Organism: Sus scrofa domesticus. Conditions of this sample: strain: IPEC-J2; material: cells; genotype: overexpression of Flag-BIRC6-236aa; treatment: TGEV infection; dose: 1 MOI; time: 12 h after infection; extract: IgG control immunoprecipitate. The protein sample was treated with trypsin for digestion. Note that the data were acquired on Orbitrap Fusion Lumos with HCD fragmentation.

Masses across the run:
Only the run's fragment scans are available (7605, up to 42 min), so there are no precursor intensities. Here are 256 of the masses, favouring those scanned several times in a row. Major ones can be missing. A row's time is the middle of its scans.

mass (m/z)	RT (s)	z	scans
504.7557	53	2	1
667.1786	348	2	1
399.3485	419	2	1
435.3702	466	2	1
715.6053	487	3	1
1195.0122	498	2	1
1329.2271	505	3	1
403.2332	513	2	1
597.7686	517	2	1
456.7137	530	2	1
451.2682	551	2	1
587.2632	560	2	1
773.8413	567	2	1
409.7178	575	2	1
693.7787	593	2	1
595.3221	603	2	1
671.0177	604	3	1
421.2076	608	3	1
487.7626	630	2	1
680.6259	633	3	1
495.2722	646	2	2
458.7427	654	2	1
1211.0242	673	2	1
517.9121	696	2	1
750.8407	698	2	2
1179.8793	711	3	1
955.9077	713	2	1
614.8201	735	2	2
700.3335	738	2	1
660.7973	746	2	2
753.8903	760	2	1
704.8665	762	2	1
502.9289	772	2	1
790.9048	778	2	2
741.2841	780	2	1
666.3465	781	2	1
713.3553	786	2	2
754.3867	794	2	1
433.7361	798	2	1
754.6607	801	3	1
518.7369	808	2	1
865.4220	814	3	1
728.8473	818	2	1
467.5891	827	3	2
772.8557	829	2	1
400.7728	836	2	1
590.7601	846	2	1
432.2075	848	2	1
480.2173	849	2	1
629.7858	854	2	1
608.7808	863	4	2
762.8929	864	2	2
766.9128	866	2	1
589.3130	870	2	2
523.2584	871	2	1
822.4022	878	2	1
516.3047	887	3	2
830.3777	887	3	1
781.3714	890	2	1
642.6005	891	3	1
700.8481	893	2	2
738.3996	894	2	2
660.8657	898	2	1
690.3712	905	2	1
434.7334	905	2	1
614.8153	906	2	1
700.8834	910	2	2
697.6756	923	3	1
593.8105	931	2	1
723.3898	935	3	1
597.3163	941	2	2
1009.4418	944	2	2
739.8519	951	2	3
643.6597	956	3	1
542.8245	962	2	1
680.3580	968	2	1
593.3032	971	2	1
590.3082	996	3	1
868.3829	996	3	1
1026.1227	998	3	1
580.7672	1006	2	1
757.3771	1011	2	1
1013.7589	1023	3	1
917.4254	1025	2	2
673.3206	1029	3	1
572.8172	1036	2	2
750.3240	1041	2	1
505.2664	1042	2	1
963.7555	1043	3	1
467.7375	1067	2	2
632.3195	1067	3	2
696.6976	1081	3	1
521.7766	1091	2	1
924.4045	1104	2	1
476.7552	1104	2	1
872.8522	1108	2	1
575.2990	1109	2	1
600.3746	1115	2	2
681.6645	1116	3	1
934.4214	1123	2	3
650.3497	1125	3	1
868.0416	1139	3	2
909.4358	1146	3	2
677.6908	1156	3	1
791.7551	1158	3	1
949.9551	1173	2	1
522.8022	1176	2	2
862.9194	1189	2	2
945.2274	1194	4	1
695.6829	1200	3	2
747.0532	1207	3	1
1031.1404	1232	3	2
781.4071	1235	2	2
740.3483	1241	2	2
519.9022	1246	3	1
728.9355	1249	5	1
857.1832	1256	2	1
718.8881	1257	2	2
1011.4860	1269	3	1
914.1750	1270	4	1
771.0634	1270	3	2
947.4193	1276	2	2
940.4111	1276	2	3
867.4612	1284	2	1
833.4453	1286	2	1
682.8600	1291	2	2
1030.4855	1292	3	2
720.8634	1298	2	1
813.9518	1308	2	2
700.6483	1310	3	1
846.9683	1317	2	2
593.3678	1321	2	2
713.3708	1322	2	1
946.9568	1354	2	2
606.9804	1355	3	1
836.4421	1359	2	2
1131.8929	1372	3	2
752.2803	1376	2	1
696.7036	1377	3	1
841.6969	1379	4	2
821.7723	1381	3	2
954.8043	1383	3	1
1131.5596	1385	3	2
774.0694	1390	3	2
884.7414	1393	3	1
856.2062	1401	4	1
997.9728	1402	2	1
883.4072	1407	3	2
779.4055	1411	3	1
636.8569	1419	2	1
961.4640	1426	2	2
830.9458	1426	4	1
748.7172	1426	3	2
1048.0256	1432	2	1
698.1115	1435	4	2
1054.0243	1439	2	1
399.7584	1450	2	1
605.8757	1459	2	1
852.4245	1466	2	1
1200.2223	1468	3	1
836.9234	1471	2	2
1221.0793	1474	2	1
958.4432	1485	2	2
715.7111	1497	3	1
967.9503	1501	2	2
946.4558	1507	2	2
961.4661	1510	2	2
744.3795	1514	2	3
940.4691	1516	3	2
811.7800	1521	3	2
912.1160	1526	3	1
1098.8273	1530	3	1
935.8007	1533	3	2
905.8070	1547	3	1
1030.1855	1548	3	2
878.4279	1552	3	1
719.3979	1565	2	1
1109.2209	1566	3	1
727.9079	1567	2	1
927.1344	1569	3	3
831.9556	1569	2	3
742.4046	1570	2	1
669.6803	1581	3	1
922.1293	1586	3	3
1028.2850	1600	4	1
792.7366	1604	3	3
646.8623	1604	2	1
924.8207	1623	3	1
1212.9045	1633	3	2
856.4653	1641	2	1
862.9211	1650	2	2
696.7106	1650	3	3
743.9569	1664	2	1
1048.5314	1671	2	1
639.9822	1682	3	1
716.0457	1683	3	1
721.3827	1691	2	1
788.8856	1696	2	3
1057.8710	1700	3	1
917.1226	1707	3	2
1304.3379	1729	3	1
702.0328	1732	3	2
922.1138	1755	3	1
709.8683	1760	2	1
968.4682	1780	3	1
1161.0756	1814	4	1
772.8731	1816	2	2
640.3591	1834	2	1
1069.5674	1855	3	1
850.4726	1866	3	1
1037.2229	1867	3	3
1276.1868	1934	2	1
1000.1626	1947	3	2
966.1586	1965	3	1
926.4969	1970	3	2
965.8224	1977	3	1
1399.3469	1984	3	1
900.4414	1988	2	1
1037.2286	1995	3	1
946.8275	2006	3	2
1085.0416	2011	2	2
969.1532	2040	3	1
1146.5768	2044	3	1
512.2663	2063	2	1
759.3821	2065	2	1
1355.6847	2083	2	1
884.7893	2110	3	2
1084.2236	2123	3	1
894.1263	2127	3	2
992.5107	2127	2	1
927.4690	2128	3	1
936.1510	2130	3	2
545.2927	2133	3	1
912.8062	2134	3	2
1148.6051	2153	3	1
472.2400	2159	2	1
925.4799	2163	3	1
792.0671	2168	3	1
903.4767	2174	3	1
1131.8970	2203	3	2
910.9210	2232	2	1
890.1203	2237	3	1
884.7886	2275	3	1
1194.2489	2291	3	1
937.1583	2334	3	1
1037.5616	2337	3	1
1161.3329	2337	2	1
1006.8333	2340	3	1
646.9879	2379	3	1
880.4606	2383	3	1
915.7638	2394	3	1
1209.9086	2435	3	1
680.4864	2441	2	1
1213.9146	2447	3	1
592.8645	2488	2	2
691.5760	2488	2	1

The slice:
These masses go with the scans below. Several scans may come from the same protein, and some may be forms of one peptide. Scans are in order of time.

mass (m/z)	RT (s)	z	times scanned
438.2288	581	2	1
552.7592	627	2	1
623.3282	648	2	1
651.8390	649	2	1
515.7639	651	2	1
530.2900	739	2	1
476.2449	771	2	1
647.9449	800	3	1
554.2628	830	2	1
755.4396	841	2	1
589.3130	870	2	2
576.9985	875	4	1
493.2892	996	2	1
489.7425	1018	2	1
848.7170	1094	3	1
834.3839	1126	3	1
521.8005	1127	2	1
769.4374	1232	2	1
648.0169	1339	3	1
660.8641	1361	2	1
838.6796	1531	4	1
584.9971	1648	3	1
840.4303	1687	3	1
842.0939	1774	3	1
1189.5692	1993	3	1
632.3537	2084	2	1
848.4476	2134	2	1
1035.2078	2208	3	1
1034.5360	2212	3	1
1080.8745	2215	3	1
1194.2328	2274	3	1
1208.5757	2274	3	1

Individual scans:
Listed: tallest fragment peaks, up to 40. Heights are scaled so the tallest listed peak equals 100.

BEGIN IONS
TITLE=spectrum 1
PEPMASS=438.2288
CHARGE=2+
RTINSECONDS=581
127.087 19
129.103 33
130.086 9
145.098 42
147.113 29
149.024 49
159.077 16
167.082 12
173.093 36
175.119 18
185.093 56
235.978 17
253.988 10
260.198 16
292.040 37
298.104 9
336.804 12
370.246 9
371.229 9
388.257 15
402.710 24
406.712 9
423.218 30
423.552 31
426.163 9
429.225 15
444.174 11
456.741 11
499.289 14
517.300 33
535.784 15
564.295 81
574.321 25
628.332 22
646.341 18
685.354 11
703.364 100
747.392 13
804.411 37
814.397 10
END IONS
Peak assignments: 147.113 y_1 | 260.198 y_2 | 388.257 y_3 | 517.300 y_4 | 703.364 y_5 | 804.411 y_6 | 402.710 y_6²⁺ | 173.093 b_2 | 129.103 y_1-H2O | 130.086 y_1-NH3 | 370.246 y_3-H2O | 371.229 y_3-NH3 | 499.289 y_4-H2O | 685.354 y_5-H2O | 145.098 a_2 | 429.225 p-H2O²⁺ | 426.163 internal E[Carbamidomethyl]EQ-H2O | 444.174 internal E[Carbamidomethyl]EQ
Candidates, best first:
#1 ATE[Carbamidomethyl]EQLK	likely, 70%
#2 ATEE[Carbamidomethyl]QLK	unlikely, 5%
Localization is not certain.
Source protein: Albumin (ALB, P02769, Bos taurus), a common contaminant, if the peptide is right

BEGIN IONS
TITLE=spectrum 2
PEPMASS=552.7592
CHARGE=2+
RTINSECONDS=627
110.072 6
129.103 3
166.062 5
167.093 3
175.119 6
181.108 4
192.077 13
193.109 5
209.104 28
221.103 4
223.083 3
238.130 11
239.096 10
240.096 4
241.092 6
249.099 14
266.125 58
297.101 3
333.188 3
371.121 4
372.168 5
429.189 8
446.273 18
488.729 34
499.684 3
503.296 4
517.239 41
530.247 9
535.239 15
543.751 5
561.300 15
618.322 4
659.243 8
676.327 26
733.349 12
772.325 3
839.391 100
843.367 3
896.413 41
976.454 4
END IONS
Peak assignments: 175.119 y_1 | 333.188 y_3 | 446.273 y_4 | 561.300 y_5 | 676.327 y_6 | 839.391 y_7 | 517.239 y_8²⁺ | 266.125 b_2 | 429.189 b_3 | 659.243 b_5 | 772.325 b_6 | 843.367 b_7 | 238.130 a_2 | 543.751 p-H2O²⁺ | 110.072 imm H
Candidates, best first:
#1 AH[Carbamidomethyl]YDDIASR	possible, 45%
#2 [Carbamidomethyl]-AHYDDIASR	unlikely, 30%
Localization is not certain.
Source protein: IF rod domain-containing protein (LOC100523123, A0A287AQ18), if the peptide is right

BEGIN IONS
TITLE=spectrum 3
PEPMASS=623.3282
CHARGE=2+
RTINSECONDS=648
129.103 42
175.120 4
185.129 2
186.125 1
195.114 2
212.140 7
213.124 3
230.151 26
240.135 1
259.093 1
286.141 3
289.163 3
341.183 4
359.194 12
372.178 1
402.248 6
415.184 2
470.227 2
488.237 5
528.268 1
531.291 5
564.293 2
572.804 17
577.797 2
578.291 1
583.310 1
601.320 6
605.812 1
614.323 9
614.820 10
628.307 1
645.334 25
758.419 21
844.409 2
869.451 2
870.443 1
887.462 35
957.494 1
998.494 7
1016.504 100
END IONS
Peak assignments: 175.120 y_1 | 289.163 y_2 | 402.248 y_3 | 531.291 y_4 | 645.334 y_5 | 758.419 y_6 | 887.462 y_7 | 1016.504 y_8 | 572.804 y_9²⁺ | 230.151 b_2 | 359.194 b_3 | 488.237 b_4 | 601.320 b_5 | 844.409 b_7 | 957.494 b_8 | 628.307 y_5-NH3 | 869.451 y_7-H2O | 870.443 y_7-NH3 | 998.494 y_8-H2O | 564.293 y_9-NH3²⁺ | 212.140 b_2-H2O | 213.124 b_2-NH3 | 341.183 b_3-H2O | 470.227 b_4-H2O | 583.310 b_5-H2O | 614.323 p-H2O²⁺ | 614.820 p-NH3²⁺ | 259.093 internal EE | 372.178 internal EEI
Candidates, best first:
#1 TKEEINELNR	confident, 99%
Source protein: IF rod domain-containing protein (LOC100523123, A0A287AQ18)

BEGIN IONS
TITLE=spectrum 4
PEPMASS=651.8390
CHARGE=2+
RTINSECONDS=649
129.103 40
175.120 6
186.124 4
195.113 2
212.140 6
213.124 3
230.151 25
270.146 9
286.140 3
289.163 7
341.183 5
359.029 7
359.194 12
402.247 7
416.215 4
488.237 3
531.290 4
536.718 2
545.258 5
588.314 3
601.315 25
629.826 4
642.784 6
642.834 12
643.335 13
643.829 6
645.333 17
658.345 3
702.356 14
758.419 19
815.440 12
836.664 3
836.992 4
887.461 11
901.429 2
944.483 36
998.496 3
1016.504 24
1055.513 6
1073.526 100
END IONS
Compared with scan 3, this peptide measures about 57.02 Da heavier. Recurring here: scan 3's b_2, b_3, y_1, y_2, y_3, y_4, y_5 and y_6. Shifted by that mass: scan 3's b_4 to 545.258, b_5 to 658.345, b_7 to 901.429, y_7 to 944.483, y_8 to 1073.526.
Peak assignments: 175.120 y_1 | 289.163 y_2 | 402.247 y_3 | 531.290 y_4 | 645.333 y_5 | 758.419 y_6 | 944.483 y_7 | 1073.526 y_8 | 601.315 y_9²⁺ | 230.151 b_2 | 359.194 b_3 | 545.258 b_4 | 658.345 b_5 | 901.429 b_7 | 1055.513 y_8-H2O | 212.140 b_2-H2O | 213.124 b_2-NH3 | 341.183 b_3-H2O | 642.834 p-H2O²⁺ | 643.335 p-H2O²⁺ iso1
Candidates, best first:
#1 TKEE[Carbamidomethyl]INELNR	likely, 70%
Source protein: IF rod domain-containing protein (LOC100523123, A0A287AQ18), if the peptide is right

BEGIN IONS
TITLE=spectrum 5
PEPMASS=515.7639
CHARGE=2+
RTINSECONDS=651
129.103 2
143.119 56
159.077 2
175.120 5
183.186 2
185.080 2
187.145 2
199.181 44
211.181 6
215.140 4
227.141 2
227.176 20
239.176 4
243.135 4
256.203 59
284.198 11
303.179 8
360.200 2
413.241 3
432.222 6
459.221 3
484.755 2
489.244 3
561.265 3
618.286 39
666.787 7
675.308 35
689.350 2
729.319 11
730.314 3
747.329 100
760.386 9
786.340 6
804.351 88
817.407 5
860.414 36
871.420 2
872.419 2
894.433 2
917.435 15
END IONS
Peak assignments: 175.120 y_1 | 303.179 y_2 | 432.222 y_3 | 561.265 y_4 | 618.286 y_5 | 804.351 y_6 | 917.435 y_7 | 459.221 y_7²⁺ | 227.176 b_2 | 413.241 b_3 | 786.340 y_6-H2O | 199.181 a_2
Candidates, best first:
#1 LLE[Carbamidomethyl]GEEQR	possible, 50%
#2 LLEGE[Carbamidomethyl]EQR	unlikely, 15%
Localization is not certain.
Source protein: IF rod domain-containing protein (LOC100523123, A0A287AQ18), if the peptide is right

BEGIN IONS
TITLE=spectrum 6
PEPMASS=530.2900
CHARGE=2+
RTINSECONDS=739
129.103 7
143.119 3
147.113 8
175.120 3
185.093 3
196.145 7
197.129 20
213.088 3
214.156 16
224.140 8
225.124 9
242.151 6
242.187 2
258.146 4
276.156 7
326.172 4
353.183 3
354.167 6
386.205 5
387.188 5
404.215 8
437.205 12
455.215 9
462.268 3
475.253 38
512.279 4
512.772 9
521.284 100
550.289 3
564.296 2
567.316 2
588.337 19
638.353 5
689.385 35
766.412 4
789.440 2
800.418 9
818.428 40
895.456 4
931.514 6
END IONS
Peak assignments: 147.113 y_1 | 276.156 y_2 | 404.215 y_3 | 475.253 y_4 | 588.337 y_5 | 689.385 y_6 | 818.428 y_7 | 931.514 y_8 | 242.151 b_2 | 129.103 y_1-H2O | 258.146 y_2-H2O | 386.205 y_3-H2O | 387.188 y_3-NH3 | 800.418 y_7-H2O | 224.140 b_2-H2O | 225.124 b_2-NH3 | 353.183 b_3-H2O | 354.167 b_3-NH3 | 455.215 b_4-NH3 | 567.316 b_5-H2O | 638.353 b_6-H2O | 766.412 b_7-H2O | 895.456 b_8-H2O | 214.156 a_2 | 521.284 p-H2O²⁺
Candidates, best first:
#1 QLETLAQEK	confident, 99%
Source protein: Keratin, type II cytoskeletal 8 (A0A480KAI2) (or a close relative)

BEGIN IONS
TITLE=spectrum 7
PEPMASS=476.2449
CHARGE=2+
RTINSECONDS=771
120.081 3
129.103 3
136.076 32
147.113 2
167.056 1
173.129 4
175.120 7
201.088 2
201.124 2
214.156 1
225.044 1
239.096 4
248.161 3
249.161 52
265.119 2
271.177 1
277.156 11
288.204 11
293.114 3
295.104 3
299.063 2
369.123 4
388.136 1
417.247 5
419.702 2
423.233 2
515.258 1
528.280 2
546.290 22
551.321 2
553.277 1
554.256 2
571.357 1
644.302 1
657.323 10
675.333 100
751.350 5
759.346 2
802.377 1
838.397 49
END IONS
Peak assignments: 175.120 y_1 | 288.204 y_2 | 417.247 y_3 | 546.290 y_4 | 675.333 y_5 | 838.397 y_6 | 419.702 y_6²⁺ | 277.156 b_2 | 271.177 y_2-NH3 | 528.280 y_4-H2O | 657.323 y_5-H2O | 249.161 a_2 | 265.119 internal YE-CO | 293.114 internal YE | 388.136 internal EEE | 136.076 imm Y
Candidates, best first:
#1 LYEEELR	possible, 45%
#2 LYEEEIR	possible, 45%
#3 IYEEELR	unlikely, 10%
The sequence fits with Ile and with Leu.
Source protein: IF rod domain-containing protein (LOC100523123, A0A287AQ18)

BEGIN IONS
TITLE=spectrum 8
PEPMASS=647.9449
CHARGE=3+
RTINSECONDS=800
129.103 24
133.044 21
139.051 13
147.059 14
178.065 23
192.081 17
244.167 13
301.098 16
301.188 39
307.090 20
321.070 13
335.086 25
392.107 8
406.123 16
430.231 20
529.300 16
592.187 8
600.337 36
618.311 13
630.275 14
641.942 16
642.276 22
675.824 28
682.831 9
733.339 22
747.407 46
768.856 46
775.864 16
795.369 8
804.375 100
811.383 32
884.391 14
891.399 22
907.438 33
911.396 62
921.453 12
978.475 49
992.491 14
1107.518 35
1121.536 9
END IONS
Peak assignments: none
Candidates, best first: unassigned

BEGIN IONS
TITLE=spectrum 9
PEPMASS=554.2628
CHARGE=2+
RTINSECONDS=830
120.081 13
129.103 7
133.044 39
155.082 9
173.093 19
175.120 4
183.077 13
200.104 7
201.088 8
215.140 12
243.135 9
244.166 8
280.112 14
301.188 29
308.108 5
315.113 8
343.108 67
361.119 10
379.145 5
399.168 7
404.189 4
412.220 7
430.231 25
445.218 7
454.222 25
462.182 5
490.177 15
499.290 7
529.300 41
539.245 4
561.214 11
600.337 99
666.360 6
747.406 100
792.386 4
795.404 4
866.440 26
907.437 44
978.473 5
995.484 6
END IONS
Peak assignments: 244.166 y_2 | 301.188 y_3 | 430.231 y_4 | 529.300 y_5 | 600.337 y_6 | 747.406 y_7 | 907.437 y_8 | 454.222 y_8²⁺ | 978.473 y_9 | 201.088 b_2 | 361.119 b_3 | 129.103 y_1-H2O | 412.220 y_4-H2O | 445.218 y_8-H2O²⁺ | 183.077 b_2-H2O | 343.108 b_3-H2O | 490.177 b_4-H2O | 561.214 b_5-H2O | 173.093 a_2 | 155.082 internal GP | 280.112 internal C[Carbamidomethyl]F-CO | 308.108 internal C[Carbamidomethyl]F | 379.145 internal AC[Carbamidomethyl]F | 120.081 imm F | 133.044 imm C(cam)
Candidates, best first:
#1 EAC[Carbamidomethyl]FAVEGPK	confident, 99%
Source protein: Albumin (ALB, P02769, Bos taurus), a common contaminant

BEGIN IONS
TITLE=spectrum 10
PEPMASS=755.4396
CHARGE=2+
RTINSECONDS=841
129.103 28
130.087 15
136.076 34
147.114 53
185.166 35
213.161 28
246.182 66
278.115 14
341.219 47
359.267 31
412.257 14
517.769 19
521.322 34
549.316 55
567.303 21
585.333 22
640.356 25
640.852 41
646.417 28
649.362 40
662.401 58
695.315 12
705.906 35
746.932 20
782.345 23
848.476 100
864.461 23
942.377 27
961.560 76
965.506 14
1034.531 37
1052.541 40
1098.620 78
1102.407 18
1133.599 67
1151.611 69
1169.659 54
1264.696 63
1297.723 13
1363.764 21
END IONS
Peak assignments: 147.114 y_1 | 246.182 y_2 | 359.267 y_3 | 646.417 y_6 | 848.476 y_8 | 961.560 y_9 | 1098.620 y_10 | 1169.659 y_11 | 585.333 y_11²⁺ | 1297.723 y_12 | 649.362 y_12²⁺ | 705.906 y_13²⁺ | 213.161 b_2 | 341.219 b_3 | 412.257 b_4 | 549.316 b_5 | 662.401 b_6 | 864.461 b_8 | 965.506 b_9 | 1052.541 b_10 | 1151.611 b_11 | 1264.696 b_12 | 1363.764 b_13 | 129.103 y_1-H2O | 130.087 y_1-NH3 | 640.356 y_12-H2O²⁺ | 640.852 y_12-NH3²⁺ | 1034.531 b_10-H2O | 517.769 b_10-H2O²⁺ | 1133.599 b_11-H2O | 567.303 b_11-H2O²⁺ | 185.166 a_2 | 521.322 a_5 | 746.932 p-NH3²⁺
Candidates, best first:
#1 VLQAHISDTSVIVK	possible, 50%
#2 VIQAHISDTSVIVK	possible, 50%
The sequence fits with Ile and with Leu.
Source protein: IF rod domain-containing protein (LOC100523123, A0A287AQ18)

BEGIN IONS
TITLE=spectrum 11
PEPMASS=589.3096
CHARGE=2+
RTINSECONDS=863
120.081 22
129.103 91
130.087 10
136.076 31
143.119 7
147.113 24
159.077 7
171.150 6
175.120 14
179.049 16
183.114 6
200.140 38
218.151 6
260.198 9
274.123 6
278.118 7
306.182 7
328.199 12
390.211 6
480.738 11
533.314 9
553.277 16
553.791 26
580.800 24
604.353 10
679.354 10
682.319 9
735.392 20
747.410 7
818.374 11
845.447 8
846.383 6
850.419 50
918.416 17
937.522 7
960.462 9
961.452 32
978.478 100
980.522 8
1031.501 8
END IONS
Peak assignments: 147.113 y_1 | 260.198 y_2 | 533.314 y_4 | 604.353 y_5 | 735.392 y_6 | 850.419 y_7 | 978.478 y_8 | 553.791 y_9²⁺ | 200.140 b_2 | 328.199 b_3 | 918.416 b_8 | 1031.501 b_9 | 129.103 y_1-H2O | 130.087 y_1-NH3 | 960.462 y_8-H2O | 961.452 y_8-NH3 | 480.738 y_8-H2O²⁺ | 183.114 b_2-NH3 | 580.800 p-NH3²⁺ | 274.123 internal C[Carbamidomethyl]L
Candidates, best first:
#1 AKQDMAC[Carbamidomethyl]LIK	possible, 50%
#2 AKQDMAC[Carbamidomethyl]LLK	possible, 50%
The sequence fits with Ile and with Leu.
Source protein: IF rod domain-containing protein (LOC100523123, A0A287AQ18)

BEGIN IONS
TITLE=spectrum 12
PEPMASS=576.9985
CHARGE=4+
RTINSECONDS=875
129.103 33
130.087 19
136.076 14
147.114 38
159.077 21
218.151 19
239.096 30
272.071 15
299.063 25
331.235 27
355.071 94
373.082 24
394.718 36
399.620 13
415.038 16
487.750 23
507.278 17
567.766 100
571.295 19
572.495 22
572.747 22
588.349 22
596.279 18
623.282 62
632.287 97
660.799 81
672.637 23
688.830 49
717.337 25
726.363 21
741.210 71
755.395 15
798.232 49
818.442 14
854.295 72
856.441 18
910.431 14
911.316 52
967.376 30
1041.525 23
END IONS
Peak assignments: 147.114 y_1 | 218.151 y_2 | 331.235 y_3 | 394.718 y_7²⁺ | 487.750 y_9²⁺ | 567.766 y_10²⁺ | 632.287 y_11²⁺ | 688.830 y_12²⁺ | 672.637 y_17³⁺ | 129.103 y_1-H2O | 130.087 y_1-NH3 | 623.282 y_11-H2O²⁺ | 272.071 b_2-H2O | 798.232 b_6-H2O | 399.620 b_6-H2O²⁺ | 911.316 b_7-H2O | 572.495 p-H2O⁴⁺ | 572.747 p-NH3⁴⁺
Candidates, best first:
#1 EC[Carbamidomethyl]C[Carbamidomethyl]H[Carbamidomethyl]GDLLEC[Carbamidomethyl]ADDRADLAK	unlikely, 30%
#2 EC[Carbamidomethyl]C[Carbamidomethyl]HGDLLE[Carbamidomethyl]C[Carbamidomethyl]ADDRADLAK	unlikely, 20%
#3 EC[Carbamidomethyl]C[Carbamidomethyl]HGD[Carbamidomethyl]LLEC[Carbamidomethyl]ADDRADLAK	unlikely, 15%
Localization is not certain.
Source protein: Albumin (ALB, P02769, Bos taurus), a common contaminant, if the peptide is right

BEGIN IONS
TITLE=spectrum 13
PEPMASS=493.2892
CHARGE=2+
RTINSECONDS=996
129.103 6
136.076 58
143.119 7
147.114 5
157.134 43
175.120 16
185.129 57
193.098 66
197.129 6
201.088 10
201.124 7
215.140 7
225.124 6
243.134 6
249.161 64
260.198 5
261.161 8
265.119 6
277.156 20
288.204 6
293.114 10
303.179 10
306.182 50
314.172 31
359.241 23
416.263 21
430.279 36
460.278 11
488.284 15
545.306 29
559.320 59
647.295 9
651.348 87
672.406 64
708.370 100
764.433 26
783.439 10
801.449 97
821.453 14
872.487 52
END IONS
Peak assignments: 175.120 y_1 | 288.204 y_2 | 359.241 y_3 | 430.279 y_4 | 559.320 y_5 | 672.406 y_6 | 801.449 y_7 | 872.487 y_8 | 185.129 b_2 | 314.172 b_3 | 783.439 y_7-H2O | 157.134 a_2 | 201.088 internal AE | 215.140 internal EL-CO | 225.124 internal EL-H2O | 243.134 internal EL
Candidates, best first:
#1 LAELEAALR	confident, 99%
Source protein: Keratin, type II cytoskeletal 8 (A0A480KAI2) (or a close relative)

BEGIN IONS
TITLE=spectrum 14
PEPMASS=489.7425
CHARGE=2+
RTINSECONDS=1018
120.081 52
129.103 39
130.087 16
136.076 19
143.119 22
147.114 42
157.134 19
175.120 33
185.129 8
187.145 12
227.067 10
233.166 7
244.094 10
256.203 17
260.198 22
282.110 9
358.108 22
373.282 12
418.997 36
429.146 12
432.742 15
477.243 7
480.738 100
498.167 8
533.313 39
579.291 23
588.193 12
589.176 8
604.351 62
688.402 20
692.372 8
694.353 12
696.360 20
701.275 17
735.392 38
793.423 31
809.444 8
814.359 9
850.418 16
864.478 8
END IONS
Peak assignments: 147.114 y_1 | 260.198 y_2 | 373.282 y_3 | 533.313 y_4 | 604.351 y_5 | 735.392 y_6 | 850.418 y_7 | 244.094 b_2 | 129.103 y_1-H2O | 130.087 y_1-NH3 | 227.067 b_2-NH3 | 358.108 b_3-NH3 | 429.146 b_4-NH3 | 588.193 b_5-H2O | 589.176 b_5-NH3 | 701.275 b_6-H2O | 814.359 b_7-H2O | 480.738 p-H2O²⁺
Candidates, best first:
#1 QDMAC[Carbamidomethyl]LIK	possible, 50%
#2 QDMAC[Carbamidomethyl]LLK	possible, 50%
The sequence fits with Ile and with Leu.
Source protein: IF rod domain-containing protein (LOC100523123, A0A287AQ18)

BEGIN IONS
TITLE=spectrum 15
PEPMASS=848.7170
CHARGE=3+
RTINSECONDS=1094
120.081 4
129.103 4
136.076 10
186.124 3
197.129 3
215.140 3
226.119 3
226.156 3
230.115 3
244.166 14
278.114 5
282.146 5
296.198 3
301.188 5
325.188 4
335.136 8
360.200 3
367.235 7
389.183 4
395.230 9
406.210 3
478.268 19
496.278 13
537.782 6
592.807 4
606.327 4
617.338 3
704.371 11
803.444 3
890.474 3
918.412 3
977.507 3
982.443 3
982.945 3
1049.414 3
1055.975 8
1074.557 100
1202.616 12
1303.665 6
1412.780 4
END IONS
Peak assignments: 244.166 y_2 | 918.412 y_15²⁺ | 982.443 y_16²⁺ | 1055.975 y_17²⁺ | 278.114 b_2 | 335.136 b_3 | 129.103 y_1-H2O | 226.156 y_2-H2O | 120.081 imm F | 136.076 imm Y | 982.945 y_16²⁺ iso1
Candidates, best first:
#1 YNGVFQEC[Carbamidomethyl]C[Carbamidomethyl]QAE[Carbamidomethyl]DKGAC[Carbamidomethyl]LLPK	unlikely, 10%
#2 YNGVFQEC[Carbamidomethyl]C[Carbamidomethyl]QAED[Carbamidomethyl]KGAC[Carbamidomethyl]LLPK	unlikely, 10%
#3 YNGVFQE[Carbamidomethyl]C[Carbamidomethyl]C[Carbamidomethyl]QAEDKGAC[Carbamidomethyl]LLPK	unlikely, 10%
#4 YNGVFQEC[Carbamidomethyl]C[Carbamidomethyl]QAEDK[Carbamidomethyl]GAC[Carbamidomethyl]LLPK	unlikely, 10%
Localization is not certain.
Source protein: Albumin (ALB, P02769, Bos taurus), a common contaminant, if the peptide is right

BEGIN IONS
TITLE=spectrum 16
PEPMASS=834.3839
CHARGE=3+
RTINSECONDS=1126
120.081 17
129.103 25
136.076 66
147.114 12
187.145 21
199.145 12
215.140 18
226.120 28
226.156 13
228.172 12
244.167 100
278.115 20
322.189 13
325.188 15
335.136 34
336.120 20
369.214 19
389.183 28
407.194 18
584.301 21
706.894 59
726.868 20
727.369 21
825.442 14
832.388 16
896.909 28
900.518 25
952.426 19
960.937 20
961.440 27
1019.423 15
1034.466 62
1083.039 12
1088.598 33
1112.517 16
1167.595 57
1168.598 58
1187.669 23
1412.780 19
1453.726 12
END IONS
Peak assignments: 147.114 y_1 | 244.167 y_2 | 832.388 y_14²⁺ | 896.909 y_15²⁺ | 960.937 y_16²⁺ | 1034.466 y_17²⁺ | 1112.517 y_19²⁺ | 278.115 b_2 | 335.136 b_3 | 129.103 y_1-H2O | 226.156 y_2-H2O | 952.426 y_16-NH3²⁺ | 120.081 imm F | 136.076 imm Y | 961.440 y_16²⁺ iso1
Candidates, best first:
#1 YNGVFQEC[Propionamide]C[Carbamidomethyl]QAEDKGAC[Carbamidomethyl]LLPK	unlikely, 30%
Source protein: Albumin (ALB, P02769, Bos taurus), a common contaminant, if the peptide is right

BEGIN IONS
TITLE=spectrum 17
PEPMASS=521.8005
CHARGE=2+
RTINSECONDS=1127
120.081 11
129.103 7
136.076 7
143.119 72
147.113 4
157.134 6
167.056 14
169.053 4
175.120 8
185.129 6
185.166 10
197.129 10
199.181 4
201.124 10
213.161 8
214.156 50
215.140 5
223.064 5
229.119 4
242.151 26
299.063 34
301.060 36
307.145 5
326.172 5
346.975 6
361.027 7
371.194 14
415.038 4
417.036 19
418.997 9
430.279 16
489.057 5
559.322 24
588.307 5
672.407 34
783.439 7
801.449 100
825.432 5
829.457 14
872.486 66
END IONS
Relative to scan 13, the neutral mass is about 57.02 Da heavier. Shared peaks include that scan's y_1, y_4, y_5, y_6, y_7 and y_8. Moved by the same mass: that scan's b_2 to 242.151, b_3 to 371.194.
Peak assignments: 175.120 y_1 | 430.279 y_4 | 559.322 y_5 | 672.407 y_6 | 801.449 y_7 | 872.486 y_8 | 242.151 b_2 | 371.194 b_3 | 783.439 y_7-H2O | 143.119 a_1 | 214.156 a_2 | 157.134 internal AL-CO | 185.129 internal AL
Candidates, best first:
#1 [Carbamidomethyl]-LAELEAALR	likely, 80%
Source protein: Keratin, type II cytoskeletal 8 (A0A480KAI2) (or a close relative), if the peptide is right

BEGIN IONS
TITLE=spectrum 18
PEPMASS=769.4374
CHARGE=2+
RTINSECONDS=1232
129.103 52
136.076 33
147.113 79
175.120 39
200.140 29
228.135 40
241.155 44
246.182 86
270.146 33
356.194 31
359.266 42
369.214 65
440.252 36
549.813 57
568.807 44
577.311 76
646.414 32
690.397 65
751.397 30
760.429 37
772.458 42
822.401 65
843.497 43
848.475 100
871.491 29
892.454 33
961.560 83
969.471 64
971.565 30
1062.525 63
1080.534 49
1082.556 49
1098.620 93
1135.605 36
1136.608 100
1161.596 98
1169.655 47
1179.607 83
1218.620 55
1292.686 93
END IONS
Peak assignments: 147.113 y_1 | 246.182 y_2 | 359.266 y_3 | 646.414 y_6 | 848.475 y_8 | 961.560 y_9 | 1098.620 y_10 | 549.813 y_10²⁺ | 1169.655 y_11 | 241.155 b_2 | 369.214 b_3 | 440.252 b_4 | 577.311 b_5 | 690.397 b_6 | 892.454 b_8 | 1080.534 b_10 | 1179.607 b_11 | 1292.686 b_12 | 129.103 y_1-H2O | 1062.525 b_10-H2O | 1161.596 b_11-H2O | 760.429 p-H2O²⁺
Candidates, best first:
#1 [Formyl]-VLQAHISDTSVIVK	possible, 45%
#2 [Formyl]-VIQAHISDTSVIVK	possible, 45%
The sequence fits with Ile and with Leu.
Source protein: IF rod domain-containing protein (LOC100523123, A0A287AQ18)

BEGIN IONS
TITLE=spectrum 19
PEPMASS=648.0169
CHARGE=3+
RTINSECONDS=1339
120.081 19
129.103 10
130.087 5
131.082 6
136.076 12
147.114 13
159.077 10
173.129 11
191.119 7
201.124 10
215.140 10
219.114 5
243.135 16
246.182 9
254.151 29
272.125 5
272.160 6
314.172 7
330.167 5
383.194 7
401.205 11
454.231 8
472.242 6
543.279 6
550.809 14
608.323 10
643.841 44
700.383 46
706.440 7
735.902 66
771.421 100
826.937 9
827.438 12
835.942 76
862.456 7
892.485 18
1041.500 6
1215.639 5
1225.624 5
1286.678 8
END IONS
Peak assignments: 147.114 y_1 | 246.182 y_2 | 550.809 y_10²⁺ | 1215.639 y_11 | 608.323 y_11²⁺ | 1286.678 y_12 | 643.841 y_12²⁺ | 700.383 y_13²⁺ | 735.902 y_14²⁺ | 771.421 y_15²⁺ | 835.942 y_16²⁺ | 892.485 y_17²⁺ | 159.077 b_2 | 272.160 b_3 | 401.205 b_4 | 472.242 b_5 | 543.279 b_6 | 129.103 y_1-H2O | 130.087 y_1-NH3 | 826.937 y_16-H2O²⁺ | 254.151 b_3-H2O | 383.194 b_4-H2O | 454.231 b_5-H2O | 131.082 a_2 | 173.129 internal SL-CO | 201.124 internal SL | 215.140 internal LE-CO | 243.135 internal LE | 272.125 internal EAA | 314.172 internal LEA | 330.167 internal SLE | 827.438 y_16-H2O²⁺ iso1
Candidates, best first:
#1 ASLEAAIADAEQRGELAVK	confident, 99%
Source protein: Keratin, type II cytoskeletal 8 (A0A480KAI2) (or a close relative)

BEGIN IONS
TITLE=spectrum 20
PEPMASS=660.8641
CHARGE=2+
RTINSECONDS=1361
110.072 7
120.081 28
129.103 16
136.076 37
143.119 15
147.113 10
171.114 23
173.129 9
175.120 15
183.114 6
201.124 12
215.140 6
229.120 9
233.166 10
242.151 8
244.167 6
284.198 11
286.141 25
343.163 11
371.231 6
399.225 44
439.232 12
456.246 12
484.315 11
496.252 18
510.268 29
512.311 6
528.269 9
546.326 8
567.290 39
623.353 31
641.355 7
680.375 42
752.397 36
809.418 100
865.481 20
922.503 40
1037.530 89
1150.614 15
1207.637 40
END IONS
Peak assignments: none
Candidates, best first: none found

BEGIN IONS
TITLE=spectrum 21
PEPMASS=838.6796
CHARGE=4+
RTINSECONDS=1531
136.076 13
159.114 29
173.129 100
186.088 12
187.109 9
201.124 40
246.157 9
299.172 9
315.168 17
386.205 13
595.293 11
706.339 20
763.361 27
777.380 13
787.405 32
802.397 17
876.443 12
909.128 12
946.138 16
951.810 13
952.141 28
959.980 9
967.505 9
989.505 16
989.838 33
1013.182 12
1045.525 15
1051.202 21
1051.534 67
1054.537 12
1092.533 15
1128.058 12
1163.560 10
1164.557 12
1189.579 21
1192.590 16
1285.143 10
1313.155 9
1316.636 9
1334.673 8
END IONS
Peak assignments: 246.157 y_2 | 763.361 y_6 | 876.443 y_7 | 959.980 y_16²⁺ | 1092.533 y_18²⁺ | 1128.058 y_19²⁺ | 1313.155 y_22²⁺ | 951.810 y_24³⁺ | 989.505 y_25³⁺ | 1013.182 y_26³⁺ | 1051.202 y_27³⁺ | 201.124 b_2 | 315.168 b_3 | 386.205 b_4 | 1316.636 y_11-NH3 | 173.129 a_2 | 186.088 internal NA | 299.172 internal NAL | 952.141 y_24³⁺ iso1 | 989.838 y_25³⁺ iso1 | 1051.534 y_27³⁺ iso1
Candidates, best first:
#1 TVNALEVELQAQHNLRDSLENTLTE[Carbamidomethyl]TEAR	unlikely, 15%
#2 TVNALEVELQAQHNLRDSLENTLTETE[Carbamidomethyl]AR	unlikely, 15%
#3 TVNALEVELQAQHNLRD[Carbamidomethyl]SLENTLTETEAR	unlikely, 10%
Localization is not certain.

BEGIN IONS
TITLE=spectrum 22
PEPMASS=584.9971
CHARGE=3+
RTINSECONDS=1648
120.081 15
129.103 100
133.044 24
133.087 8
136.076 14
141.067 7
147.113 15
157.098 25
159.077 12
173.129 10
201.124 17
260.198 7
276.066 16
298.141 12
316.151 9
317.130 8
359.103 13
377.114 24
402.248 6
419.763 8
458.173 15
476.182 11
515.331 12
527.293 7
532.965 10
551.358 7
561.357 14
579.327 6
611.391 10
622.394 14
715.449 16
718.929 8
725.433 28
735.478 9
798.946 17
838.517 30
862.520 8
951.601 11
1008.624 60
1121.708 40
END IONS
Peak assignments: 147.113 y_1 | 260.198 y_2 | 611.391 y_5 | 725.433 y_6 | 838.517 y_7 | 419.763 y_7²⁺ | 951.601 y_8 | 1008.624 y_9 | 1121.708 y_10 | 561.357 y_10²⁺ | 718.929 y_13²⁺ | 798.946 y_14²⁺ | 532.965 y_14³⁺ | 157.098 b_2 | 317.130 b_3 | 129.103 a_2 | 173.129 internal TV-CO | 201.124 internal TV | 276.066 internal C[Carbamidomethyl]D | 298.141 internal DTV-H2O | 316.151 internal DTV | 359.103 internal C[Carbamidomethyl]DT-H2O | 377.114 internal C[Carbamidomethyl]DT | 476.182 internal VC[Carbamidomethyl]DT | 133.044 imm C(cam)
Candidates, best first:
#1 GVC[Carbamidomethyl]DTVLGLLNTHLIK	confident, 99%
Source protein: Stratifin (SFN, A0A8D0RRT7)

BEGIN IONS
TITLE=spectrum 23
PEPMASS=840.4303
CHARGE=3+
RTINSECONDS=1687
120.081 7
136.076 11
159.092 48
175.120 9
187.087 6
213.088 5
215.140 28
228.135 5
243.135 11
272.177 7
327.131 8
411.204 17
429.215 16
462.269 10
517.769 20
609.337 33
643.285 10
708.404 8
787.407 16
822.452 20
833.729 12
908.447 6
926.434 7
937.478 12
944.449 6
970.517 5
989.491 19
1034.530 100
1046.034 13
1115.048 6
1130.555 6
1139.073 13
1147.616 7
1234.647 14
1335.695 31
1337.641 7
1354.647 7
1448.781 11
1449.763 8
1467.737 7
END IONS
Peak assignments: 175.120 y_1 | 462.269 y_4 | 609.337 y_5 | 708.404 y_6 | 822.452 y_7 | 937.478 y_8 | 1034.530 y_9 | 517.769 y_9²⁺ | 1147.616 y_10 | 1234.647 y_11 | 1335.695 y_12 | 1448.781 y_13 | 989.491 y_17²⁺ | 1046.034 y_18²⁺ | 1139.073 y_19²⁺ | 243.135 b_2 | 429.215 b_3 | 1130.555 y_19-NH3²⁺ | 411.204 b_3-H2O | 1354.647 b_11-H2O | 1467.737 b_12-H2O | 215.140 a_2 | 213.088 internal PD | 327.131 internal PDN | 120.081 imm F | 136.076 imm Y | 159.092 imm W
Candidates, best first:
#1 ELWLYDNHITSLPDNVFSSLR	confident, 99%

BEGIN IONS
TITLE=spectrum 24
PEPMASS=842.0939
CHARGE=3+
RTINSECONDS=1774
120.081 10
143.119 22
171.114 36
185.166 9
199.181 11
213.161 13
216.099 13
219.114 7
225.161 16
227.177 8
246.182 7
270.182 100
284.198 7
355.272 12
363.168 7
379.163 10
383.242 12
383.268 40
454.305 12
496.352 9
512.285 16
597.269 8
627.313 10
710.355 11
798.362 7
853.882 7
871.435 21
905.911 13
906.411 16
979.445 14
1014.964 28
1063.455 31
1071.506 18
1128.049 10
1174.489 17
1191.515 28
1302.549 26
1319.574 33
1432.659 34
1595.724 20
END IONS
Peak assignments: none
Candidates, best first: not identified

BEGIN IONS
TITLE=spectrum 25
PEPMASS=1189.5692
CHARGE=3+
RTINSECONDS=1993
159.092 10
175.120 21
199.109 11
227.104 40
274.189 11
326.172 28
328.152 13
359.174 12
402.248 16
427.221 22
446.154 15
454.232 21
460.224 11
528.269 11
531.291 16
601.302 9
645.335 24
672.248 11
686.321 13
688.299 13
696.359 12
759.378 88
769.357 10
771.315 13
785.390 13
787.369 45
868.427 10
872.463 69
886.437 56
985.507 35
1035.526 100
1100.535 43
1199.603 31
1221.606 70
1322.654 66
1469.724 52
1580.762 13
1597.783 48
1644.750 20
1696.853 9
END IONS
Peak assignments: 175.120 y_1 | 274.189 y_2 | 402.248 y_3 | 531.291 y_4 | 645.335 y_5 | 759.378 y_6 | 872.463 y_7 | 1035.526 y_8 | 1221.606 y_9 | 1322.654 y_10 | 1469.724 y_11 | 1597.783 y_12 | 1696.853 y_13 | 199.109 b_2 | 328.152 b_3 | 427.221 b_4 | 528.269 b_5 | 688.299 b_6 | 787.369 b_7 | 886.437 b_8 | 985.507 b_9 | 1100.535 b_10 | 1199.603 b_11 | 1644.750 b_15 | 1580.762 y_12-NH3 | 769.357 b_7-H2O | 868.427 b_8-H2O | 227.104 internal PE | 326.172 internal PEV | 359.174 internal C[Carbamidomethyl]VV | 446.154 internal SQDD | 454.232 internal PEVQ | 460.224 internal VTC[Carbamidomethyl]V | 601.302 internal PEVQF | 686.321 internal PEVTC[Carbamidomethyl]V | 159.092 imm W
Candidates, best first:
#1 TPEVTC[Carbamidomethyl]VVVDVSQDDPEVQFTWYINNEQVR	confident, 99%

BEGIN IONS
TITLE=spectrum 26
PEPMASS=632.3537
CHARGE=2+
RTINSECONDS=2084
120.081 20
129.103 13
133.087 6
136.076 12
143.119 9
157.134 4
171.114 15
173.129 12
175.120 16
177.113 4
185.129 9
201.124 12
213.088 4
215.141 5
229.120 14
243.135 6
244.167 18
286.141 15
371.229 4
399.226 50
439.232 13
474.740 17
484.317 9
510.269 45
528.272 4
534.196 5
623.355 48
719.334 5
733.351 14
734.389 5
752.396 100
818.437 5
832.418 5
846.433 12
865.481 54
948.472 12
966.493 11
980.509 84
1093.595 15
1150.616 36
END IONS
Peak assignments: 175.120 y_1 | 439.232 y_3 | 510.269 y_4 | 623.355 y_5 | 752.396 y_6 | 865.481 y_7 | 980.509 y_8 | 1093.595 y_9 | 1150.616 y_10 | 171.114 b_2 | 399.226 b_4 | 734.389 y_6-H2O | 143.119 a_2 | 371.229 a_4 | 157.134 internal IA-CO | 185.129 internal IA | 201.124 internal LD-CO | 215.141 internal IE-CO | 229.120 internal LD | 243.135 internal IE | 286.141 internal GLD | 136.076 imm Y
Candidates, best first:
#1 LGLDIEIATYR	confident, 99%
Source protein: IF rod domain-containing protein (LOC100523123, A0A287AQ18)

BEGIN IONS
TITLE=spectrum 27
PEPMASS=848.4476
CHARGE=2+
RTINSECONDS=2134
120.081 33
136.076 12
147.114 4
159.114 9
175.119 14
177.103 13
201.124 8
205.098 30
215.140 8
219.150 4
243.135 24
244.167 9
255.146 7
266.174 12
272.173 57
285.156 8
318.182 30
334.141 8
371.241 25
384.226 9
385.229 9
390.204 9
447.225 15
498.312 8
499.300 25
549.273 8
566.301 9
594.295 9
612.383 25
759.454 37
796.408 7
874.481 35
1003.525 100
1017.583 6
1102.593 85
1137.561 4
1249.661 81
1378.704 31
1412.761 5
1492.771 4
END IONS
Peak assignments: 175.119 y_1 | 272.173 y_2 | 371.241 y_3 | 499.300 y_4 | 612.383 y_5 | 759.454 y_6 | 874.481 y_7 | 1003.525 y_8 | 1102.593 y_9 | 1249.661 y_10 | 1378.704 y_11 | 205.098 b_2 | 318.182 b_3 | 447.225 b_4 | 594.295 b_5 | 255.146 y_2-NH3 | 177.103 a_2 | 566.301 a_5 | 215.140 internal LE-CO | 243.135 internal LE | 390.204 internal FLE | 120.081 imm F
Candidates, best first:
#1 GFLEFVEDFIQVPR	confident, 99%
Source protein: RNA-binding protein FXR1 (FXR1, A0A8D1A521)

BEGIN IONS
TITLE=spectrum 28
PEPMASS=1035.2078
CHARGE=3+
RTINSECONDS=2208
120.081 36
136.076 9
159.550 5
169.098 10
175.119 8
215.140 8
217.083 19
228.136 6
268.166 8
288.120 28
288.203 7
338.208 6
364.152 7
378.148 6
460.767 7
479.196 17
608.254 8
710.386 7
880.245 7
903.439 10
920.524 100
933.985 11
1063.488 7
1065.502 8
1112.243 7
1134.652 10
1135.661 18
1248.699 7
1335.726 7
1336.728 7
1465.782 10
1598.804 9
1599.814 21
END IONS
Peak assignments: 175.119 y_1 | 288.203 y_2 | 710.386 y_6 | 920.524 y_8 | 460.767 y_8²⁺ | 1134.652 y_10 | 1248.699 y_11 | 1335.726 y_12 | 217.083 b_2 | 288.120 b_3 | 215.140 internal TL | 228.136 internal NL | 120.081 imm F | 136.076 imm Y | 1135.661 y_10 iso1 | 1336.728 y_12 iso1
Candidates, best first:
#1 SEAVNGNLDYILSFLESNTLPLSFTSLR isolated at M+3	probable, 85%
Source protein: Leucine-rich PPR motif-containing protein, mitochondrial (LRPPRC, A0A8D1Z031)

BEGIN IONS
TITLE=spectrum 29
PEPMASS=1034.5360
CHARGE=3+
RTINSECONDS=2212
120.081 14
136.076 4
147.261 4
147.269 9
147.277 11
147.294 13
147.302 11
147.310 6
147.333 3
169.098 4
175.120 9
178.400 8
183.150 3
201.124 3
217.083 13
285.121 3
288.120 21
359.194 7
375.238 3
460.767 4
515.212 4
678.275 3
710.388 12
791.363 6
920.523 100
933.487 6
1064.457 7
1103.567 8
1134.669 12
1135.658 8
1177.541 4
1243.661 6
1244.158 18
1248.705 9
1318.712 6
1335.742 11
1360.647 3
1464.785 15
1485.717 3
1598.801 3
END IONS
Peak assignments: 175.120 y_1 | 375.238 y_3 | 710.388 y_6 | 920.523 y_8 | 460.767 y_8²⁺ | 1134.669 y_10 | 1248.705 y_11 | 1335.742 y_12 | 1464.785 y_13 | 217.083 b_2 | 288.120 b_3 | 1064.457 b_10 | 1177.541 b_11 | 1318.712 y_12-NH3 | 1360.647 b_13-NH3 | 201.124 internal LS | 120.081 imm F | 136.076 imm Y
Candidates, best first:
#1 SEAVN[Deamidated]GNLDYILSFLESNTLPLSFTSLR	likely, 75%
#2 SEAVNGN[Deamidated]LDYILSFLESNTLPLSFTSLR	unlikely, 15%
Source protein: Leucine-rich PPR motif-containing protein, mitochondrial (LRPPRC, A0A8D1Z031)

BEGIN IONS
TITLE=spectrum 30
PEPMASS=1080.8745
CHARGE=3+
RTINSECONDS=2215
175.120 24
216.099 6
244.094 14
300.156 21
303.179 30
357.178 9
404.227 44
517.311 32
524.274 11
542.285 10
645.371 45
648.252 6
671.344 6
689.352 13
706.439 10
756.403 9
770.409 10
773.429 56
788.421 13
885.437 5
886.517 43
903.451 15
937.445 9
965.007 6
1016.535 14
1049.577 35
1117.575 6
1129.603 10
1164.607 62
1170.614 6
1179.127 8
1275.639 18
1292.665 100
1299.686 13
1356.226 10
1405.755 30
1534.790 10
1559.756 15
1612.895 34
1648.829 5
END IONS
Peak assignments: 175.120 y_1 | 303.179 y_3 | 404.227 y_4 | 517.311 y_5 | 645.371 y_6 | 773.429 y_7 | 886.517 y_8 | 1049.577 y_9 | 1164.607 y_10 | 1292.665 y_11 | 1405.755 y_12 | 1534.790 y_13 | 1648.829 y_14 | 300.156 b_3 | 542.285 b_5 | 689.352 b_6 | 788.421 b_7 | 903.451 b_8 | 1016.535 b_9 | 1117.575 b_10 | 756.403 y_7-NH3 | 1275.639 y_11-NH3 | 524.274 b_5-H2O | 671.344 b_6-H2O | 770.409 b_7-H2O | 885.437 b_8-H2O | 1170.614 b_11-H2O | 216.099 internal TN | 244.094 internal NE | 357.178 internal NEI
Candidates, best first:
#1 EGLLEFVDITATSDTNEIQDYLQQLTGAR	confident, 99%
Source protein: Glutaredoxin-1 (GLRX, P12309)

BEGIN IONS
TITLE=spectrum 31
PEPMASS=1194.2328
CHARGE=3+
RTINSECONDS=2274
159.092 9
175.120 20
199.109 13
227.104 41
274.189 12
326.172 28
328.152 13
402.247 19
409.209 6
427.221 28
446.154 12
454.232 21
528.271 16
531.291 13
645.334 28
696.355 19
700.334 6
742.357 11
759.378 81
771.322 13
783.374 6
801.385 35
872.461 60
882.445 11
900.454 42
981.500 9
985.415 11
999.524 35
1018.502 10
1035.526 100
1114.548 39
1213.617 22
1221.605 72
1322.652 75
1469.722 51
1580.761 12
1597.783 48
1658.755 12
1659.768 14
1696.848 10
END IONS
Against scan 25, this peptide measures about 13.99 Da heavier. The peaks in common include that scan's y_6, y_7, y_8, y_9, y_10, y_11, y_12 and y_13. Moved by the same mass: scan 25's b_10 to 1114.548, b_11 to 1213.617, b_15 to 1658.755.
Peak assignments: 175.120 y_1 | 274.189 y_2 | 402.247 y_3 | 531.291 y_4 | 645.334 y_5 | 759.378 y_6 | 872.461 y_7 | 1035.526 y_8 | 1221.605 y_9 | 1322.652 y_10 | 1469.722 y_11 | 1597.783 y_12 | 1696.848 y_13 | 199.109 b_2 | 328.152 b_3 | 427.221 b_4 | 528.271 b_5 | 801.385 b_7 | 900.454 b_8 | 999.524 b_9 | 1114.548 b_10 | 1213.617 b_11 | 1658.755 b_15 | 742.357 y_6-NH3 | 1018.502 y_8-NH3 | 1580.761 y_12-NH3 | 409.209 b_4-H2O | 783.374 b_7-H2O | 882.445 b_8-H2O | 227.104 internal PE | 326.172 internal PEV | 446.154 internal SQDD | 454.232 internal PEVQ | 700.334 internal PEVTC[Propionamide]V | 159.092 imm W | 1659.768 b_15 iso1
Candidates, best first:
#1 TPEVTC[Propionamide]VVVDVSQDDPEVQFTWYINNEQVR	likely, 75%

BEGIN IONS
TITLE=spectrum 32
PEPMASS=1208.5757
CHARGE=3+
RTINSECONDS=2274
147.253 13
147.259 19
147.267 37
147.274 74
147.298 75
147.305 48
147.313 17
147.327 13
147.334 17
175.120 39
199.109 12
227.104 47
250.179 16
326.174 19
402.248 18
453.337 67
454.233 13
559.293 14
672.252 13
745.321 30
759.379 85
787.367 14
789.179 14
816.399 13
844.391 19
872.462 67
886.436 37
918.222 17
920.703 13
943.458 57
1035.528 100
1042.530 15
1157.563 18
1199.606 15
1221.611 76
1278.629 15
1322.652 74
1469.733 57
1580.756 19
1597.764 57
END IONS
Relative to scan 25, this peptide measures about 57.02 Da heavier. Shared peaks include that scan's y_1, y_3, y_6, y_7, y_8, y_9, y_10 and y_11. Shifted by that mass: scan 25's b_6 to 745.321, b_7 to 844.391, b_8 to 943.458, b_9 to 1042.530, b_10 to 1157.563.
Peak assignments: 175.120 y_1 | 402.248 y_3 | 759.379 y_6 | 872.462 y_7 | 1035.528 y_8 | 1221.611 y_9 | 1322.652 y_10 | 1469.733 y_11 | 199.109 b_2 | 745.321 b_6 | 844.391 b_7 | 943.458 b_8 | 1042.530 b_9 | 1157.563 b_10 | 1580.756 y_12-NH3 | 816.399 a_7 | 227.104 internal PE | 326.174 internal PEV | 454.233 internal PEVQ
Candidates, best first:
#1 TPE[Carbamidomethyl]VTC[Carbamidomethyl]VVVDVSQDDPEVQFTWYINNEQVR	likely, 70%

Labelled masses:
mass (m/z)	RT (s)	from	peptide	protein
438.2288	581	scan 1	ATE[Carbamidomethyl]EQLK (uncertain)	ALB of Bos taurus, a contaminant, if the peptide is right
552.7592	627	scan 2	AH[Carbamidomethyl]YDDIASR (only a guess)	IF rod domain-containing protein (A0A287AQ18), if the peptide is right
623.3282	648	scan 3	TKEEINELNR	IF rod domain-containing protein (A0A287AQ18)
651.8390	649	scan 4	TKEE[Carbamidomethyl]INELNR (uncertain)	IF rod domain-containing protein (A0A287AQ18), if the peptide is right
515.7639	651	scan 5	LLE[Carbamidomethyl]GEEQR (uncertain)	IF rod domain-containing protein (A0A287AQ18), if the peptide is right
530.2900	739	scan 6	QLETLAQEK	Keratin, type II cytoskeletal 8 (A0A480KAI2) (or a close relative)
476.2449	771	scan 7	LYEEELR (I or L uncertain)	IF rod domain-containing protein (A0A287AQ18)
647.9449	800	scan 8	not assigned	-
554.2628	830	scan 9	EAC[Carbamidomethyl]FAVEGPK	ALB of Bos taurus, a contaminant
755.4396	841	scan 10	VLQAHISDTSVIVK (I or L uncertain)	IF rod domain-containing protein (A0A287AQ18)
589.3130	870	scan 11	AKQDMAC[Carbamidomethyl]LIK (I or L uncertain)	IF rod domain-containing protein (A0A287AQ18)
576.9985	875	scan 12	EC[Carbamidomethyl]C[Carbamidomethyl]H[Carbamidomethyl]GDLLEC[Carbamidomethyl]ADDRADLAK (only a guess)	ALB of Bos taurus, a contaminant, if the peptide is right
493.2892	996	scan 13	LAELEAALR	Keratin, type II cytoskeletal 8 (A0A480KAI2) (or a close relative)
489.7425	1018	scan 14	QDMAC[Carbamidomethyl]LIK (I or L uncertain)	IF rod domain-containing protein (A0A287AQ18)
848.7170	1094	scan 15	YNGVFQEC[Carbamidomethyl]C[Carbamidomethyl]QAE[Carbamidomethyl]DKGAC[Carbamidomethyl]LLPK (only a guess)	ALB of Bos taurus, a contaminant, if the peptide is right
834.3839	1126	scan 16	YNGVFQEC[Propionamide]C[Carbamidomethyl]QAEDKGAC[Carbamidomethyl]LLPK (only a guess)	ALB of Bos taurus, a contaminant, if the peptide is right
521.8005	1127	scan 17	[Carbamidomethyl]-LAELEAALR (uncertain)	Keratin, type II cytoskeletal 8 (A0A480KAI2) (or a close relative), if the peptide is right
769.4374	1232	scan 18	[Formyl]-VLQAHISDTSVIVK (I or L uncertain)	IF rod domain-containing protein (A0A287AQ18)
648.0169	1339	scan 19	ASLEAAIADAEQRGELAVK	Keratin, type II cytoskeletal 8 (A0A480KAI2) (or a close relative)
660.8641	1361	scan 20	not assigned	-
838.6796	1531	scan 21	TVNALEVELQAQHNLRDSLENTLTE[Carbamidomethyl]TEAR (only a guess)	-
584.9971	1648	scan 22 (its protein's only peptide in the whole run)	GVC[Carbamidomethyl]DTVLGLLNTHLIK	SFN (rests on one peptide)
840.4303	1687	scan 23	ELWLYDNHITSLPDNVFSSLR	-
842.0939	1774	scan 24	not assigned	-
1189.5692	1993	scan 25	TPEVTC[Carbamidomethyl]VVVDVSQDDPEVQFTWYINNEQVR	-
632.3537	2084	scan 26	LGLDIEIATYR	IF rod domain-containing protein (A0A287AQ18)
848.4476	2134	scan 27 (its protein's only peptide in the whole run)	GFLEFVEDFIQVPR	FXR1 (rests on one peptide)
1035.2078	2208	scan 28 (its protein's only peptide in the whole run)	SEAVNGNLDYILSFLESNTLPLSFTSLR isolated at M+3	LRPPRC (rests on one peptide)
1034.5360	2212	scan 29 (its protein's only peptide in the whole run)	SEAVN[Deamidated]GNLDYILSFLESNTLPLSFTSLR (uncertain)	LRPPRC (rests on one peptide)
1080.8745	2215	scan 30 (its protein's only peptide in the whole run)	EGLLEFVDITATSDTNEIQDYLQQLTGAR	GLRX (rests on one peptide)
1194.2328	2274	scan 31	TPEVTC[Propionamide]VVVDVSQDDPEVQFTWYINNEQVR (uncertain)	-
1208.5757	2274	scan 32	TPE[Carbamidomethyl]VTC[Carbamidomethyl]VVVDVSQDDPEVQFTWYINNEQVR (uncertain)	-

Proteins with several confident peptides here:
- Scans 3, 7, 10, 11, 14, 18 and 26: 6 peptides of IF rod domain-containing protein (LOC100523123, A0A287AQ18). These scans cover residues 242-262, 318-327, 378-387 and 397-407 of its 497 residues. Scans 2, 4 and 5 may belong here too.
- Scans 6, 13 and 19: 3 peptides of Keratin, type II cytoskeletal 8 (A0A480KAI2). These scans cover residues 193-201, 372-390 and 396-404 of its 524 residues. Scan 17 may belong here too.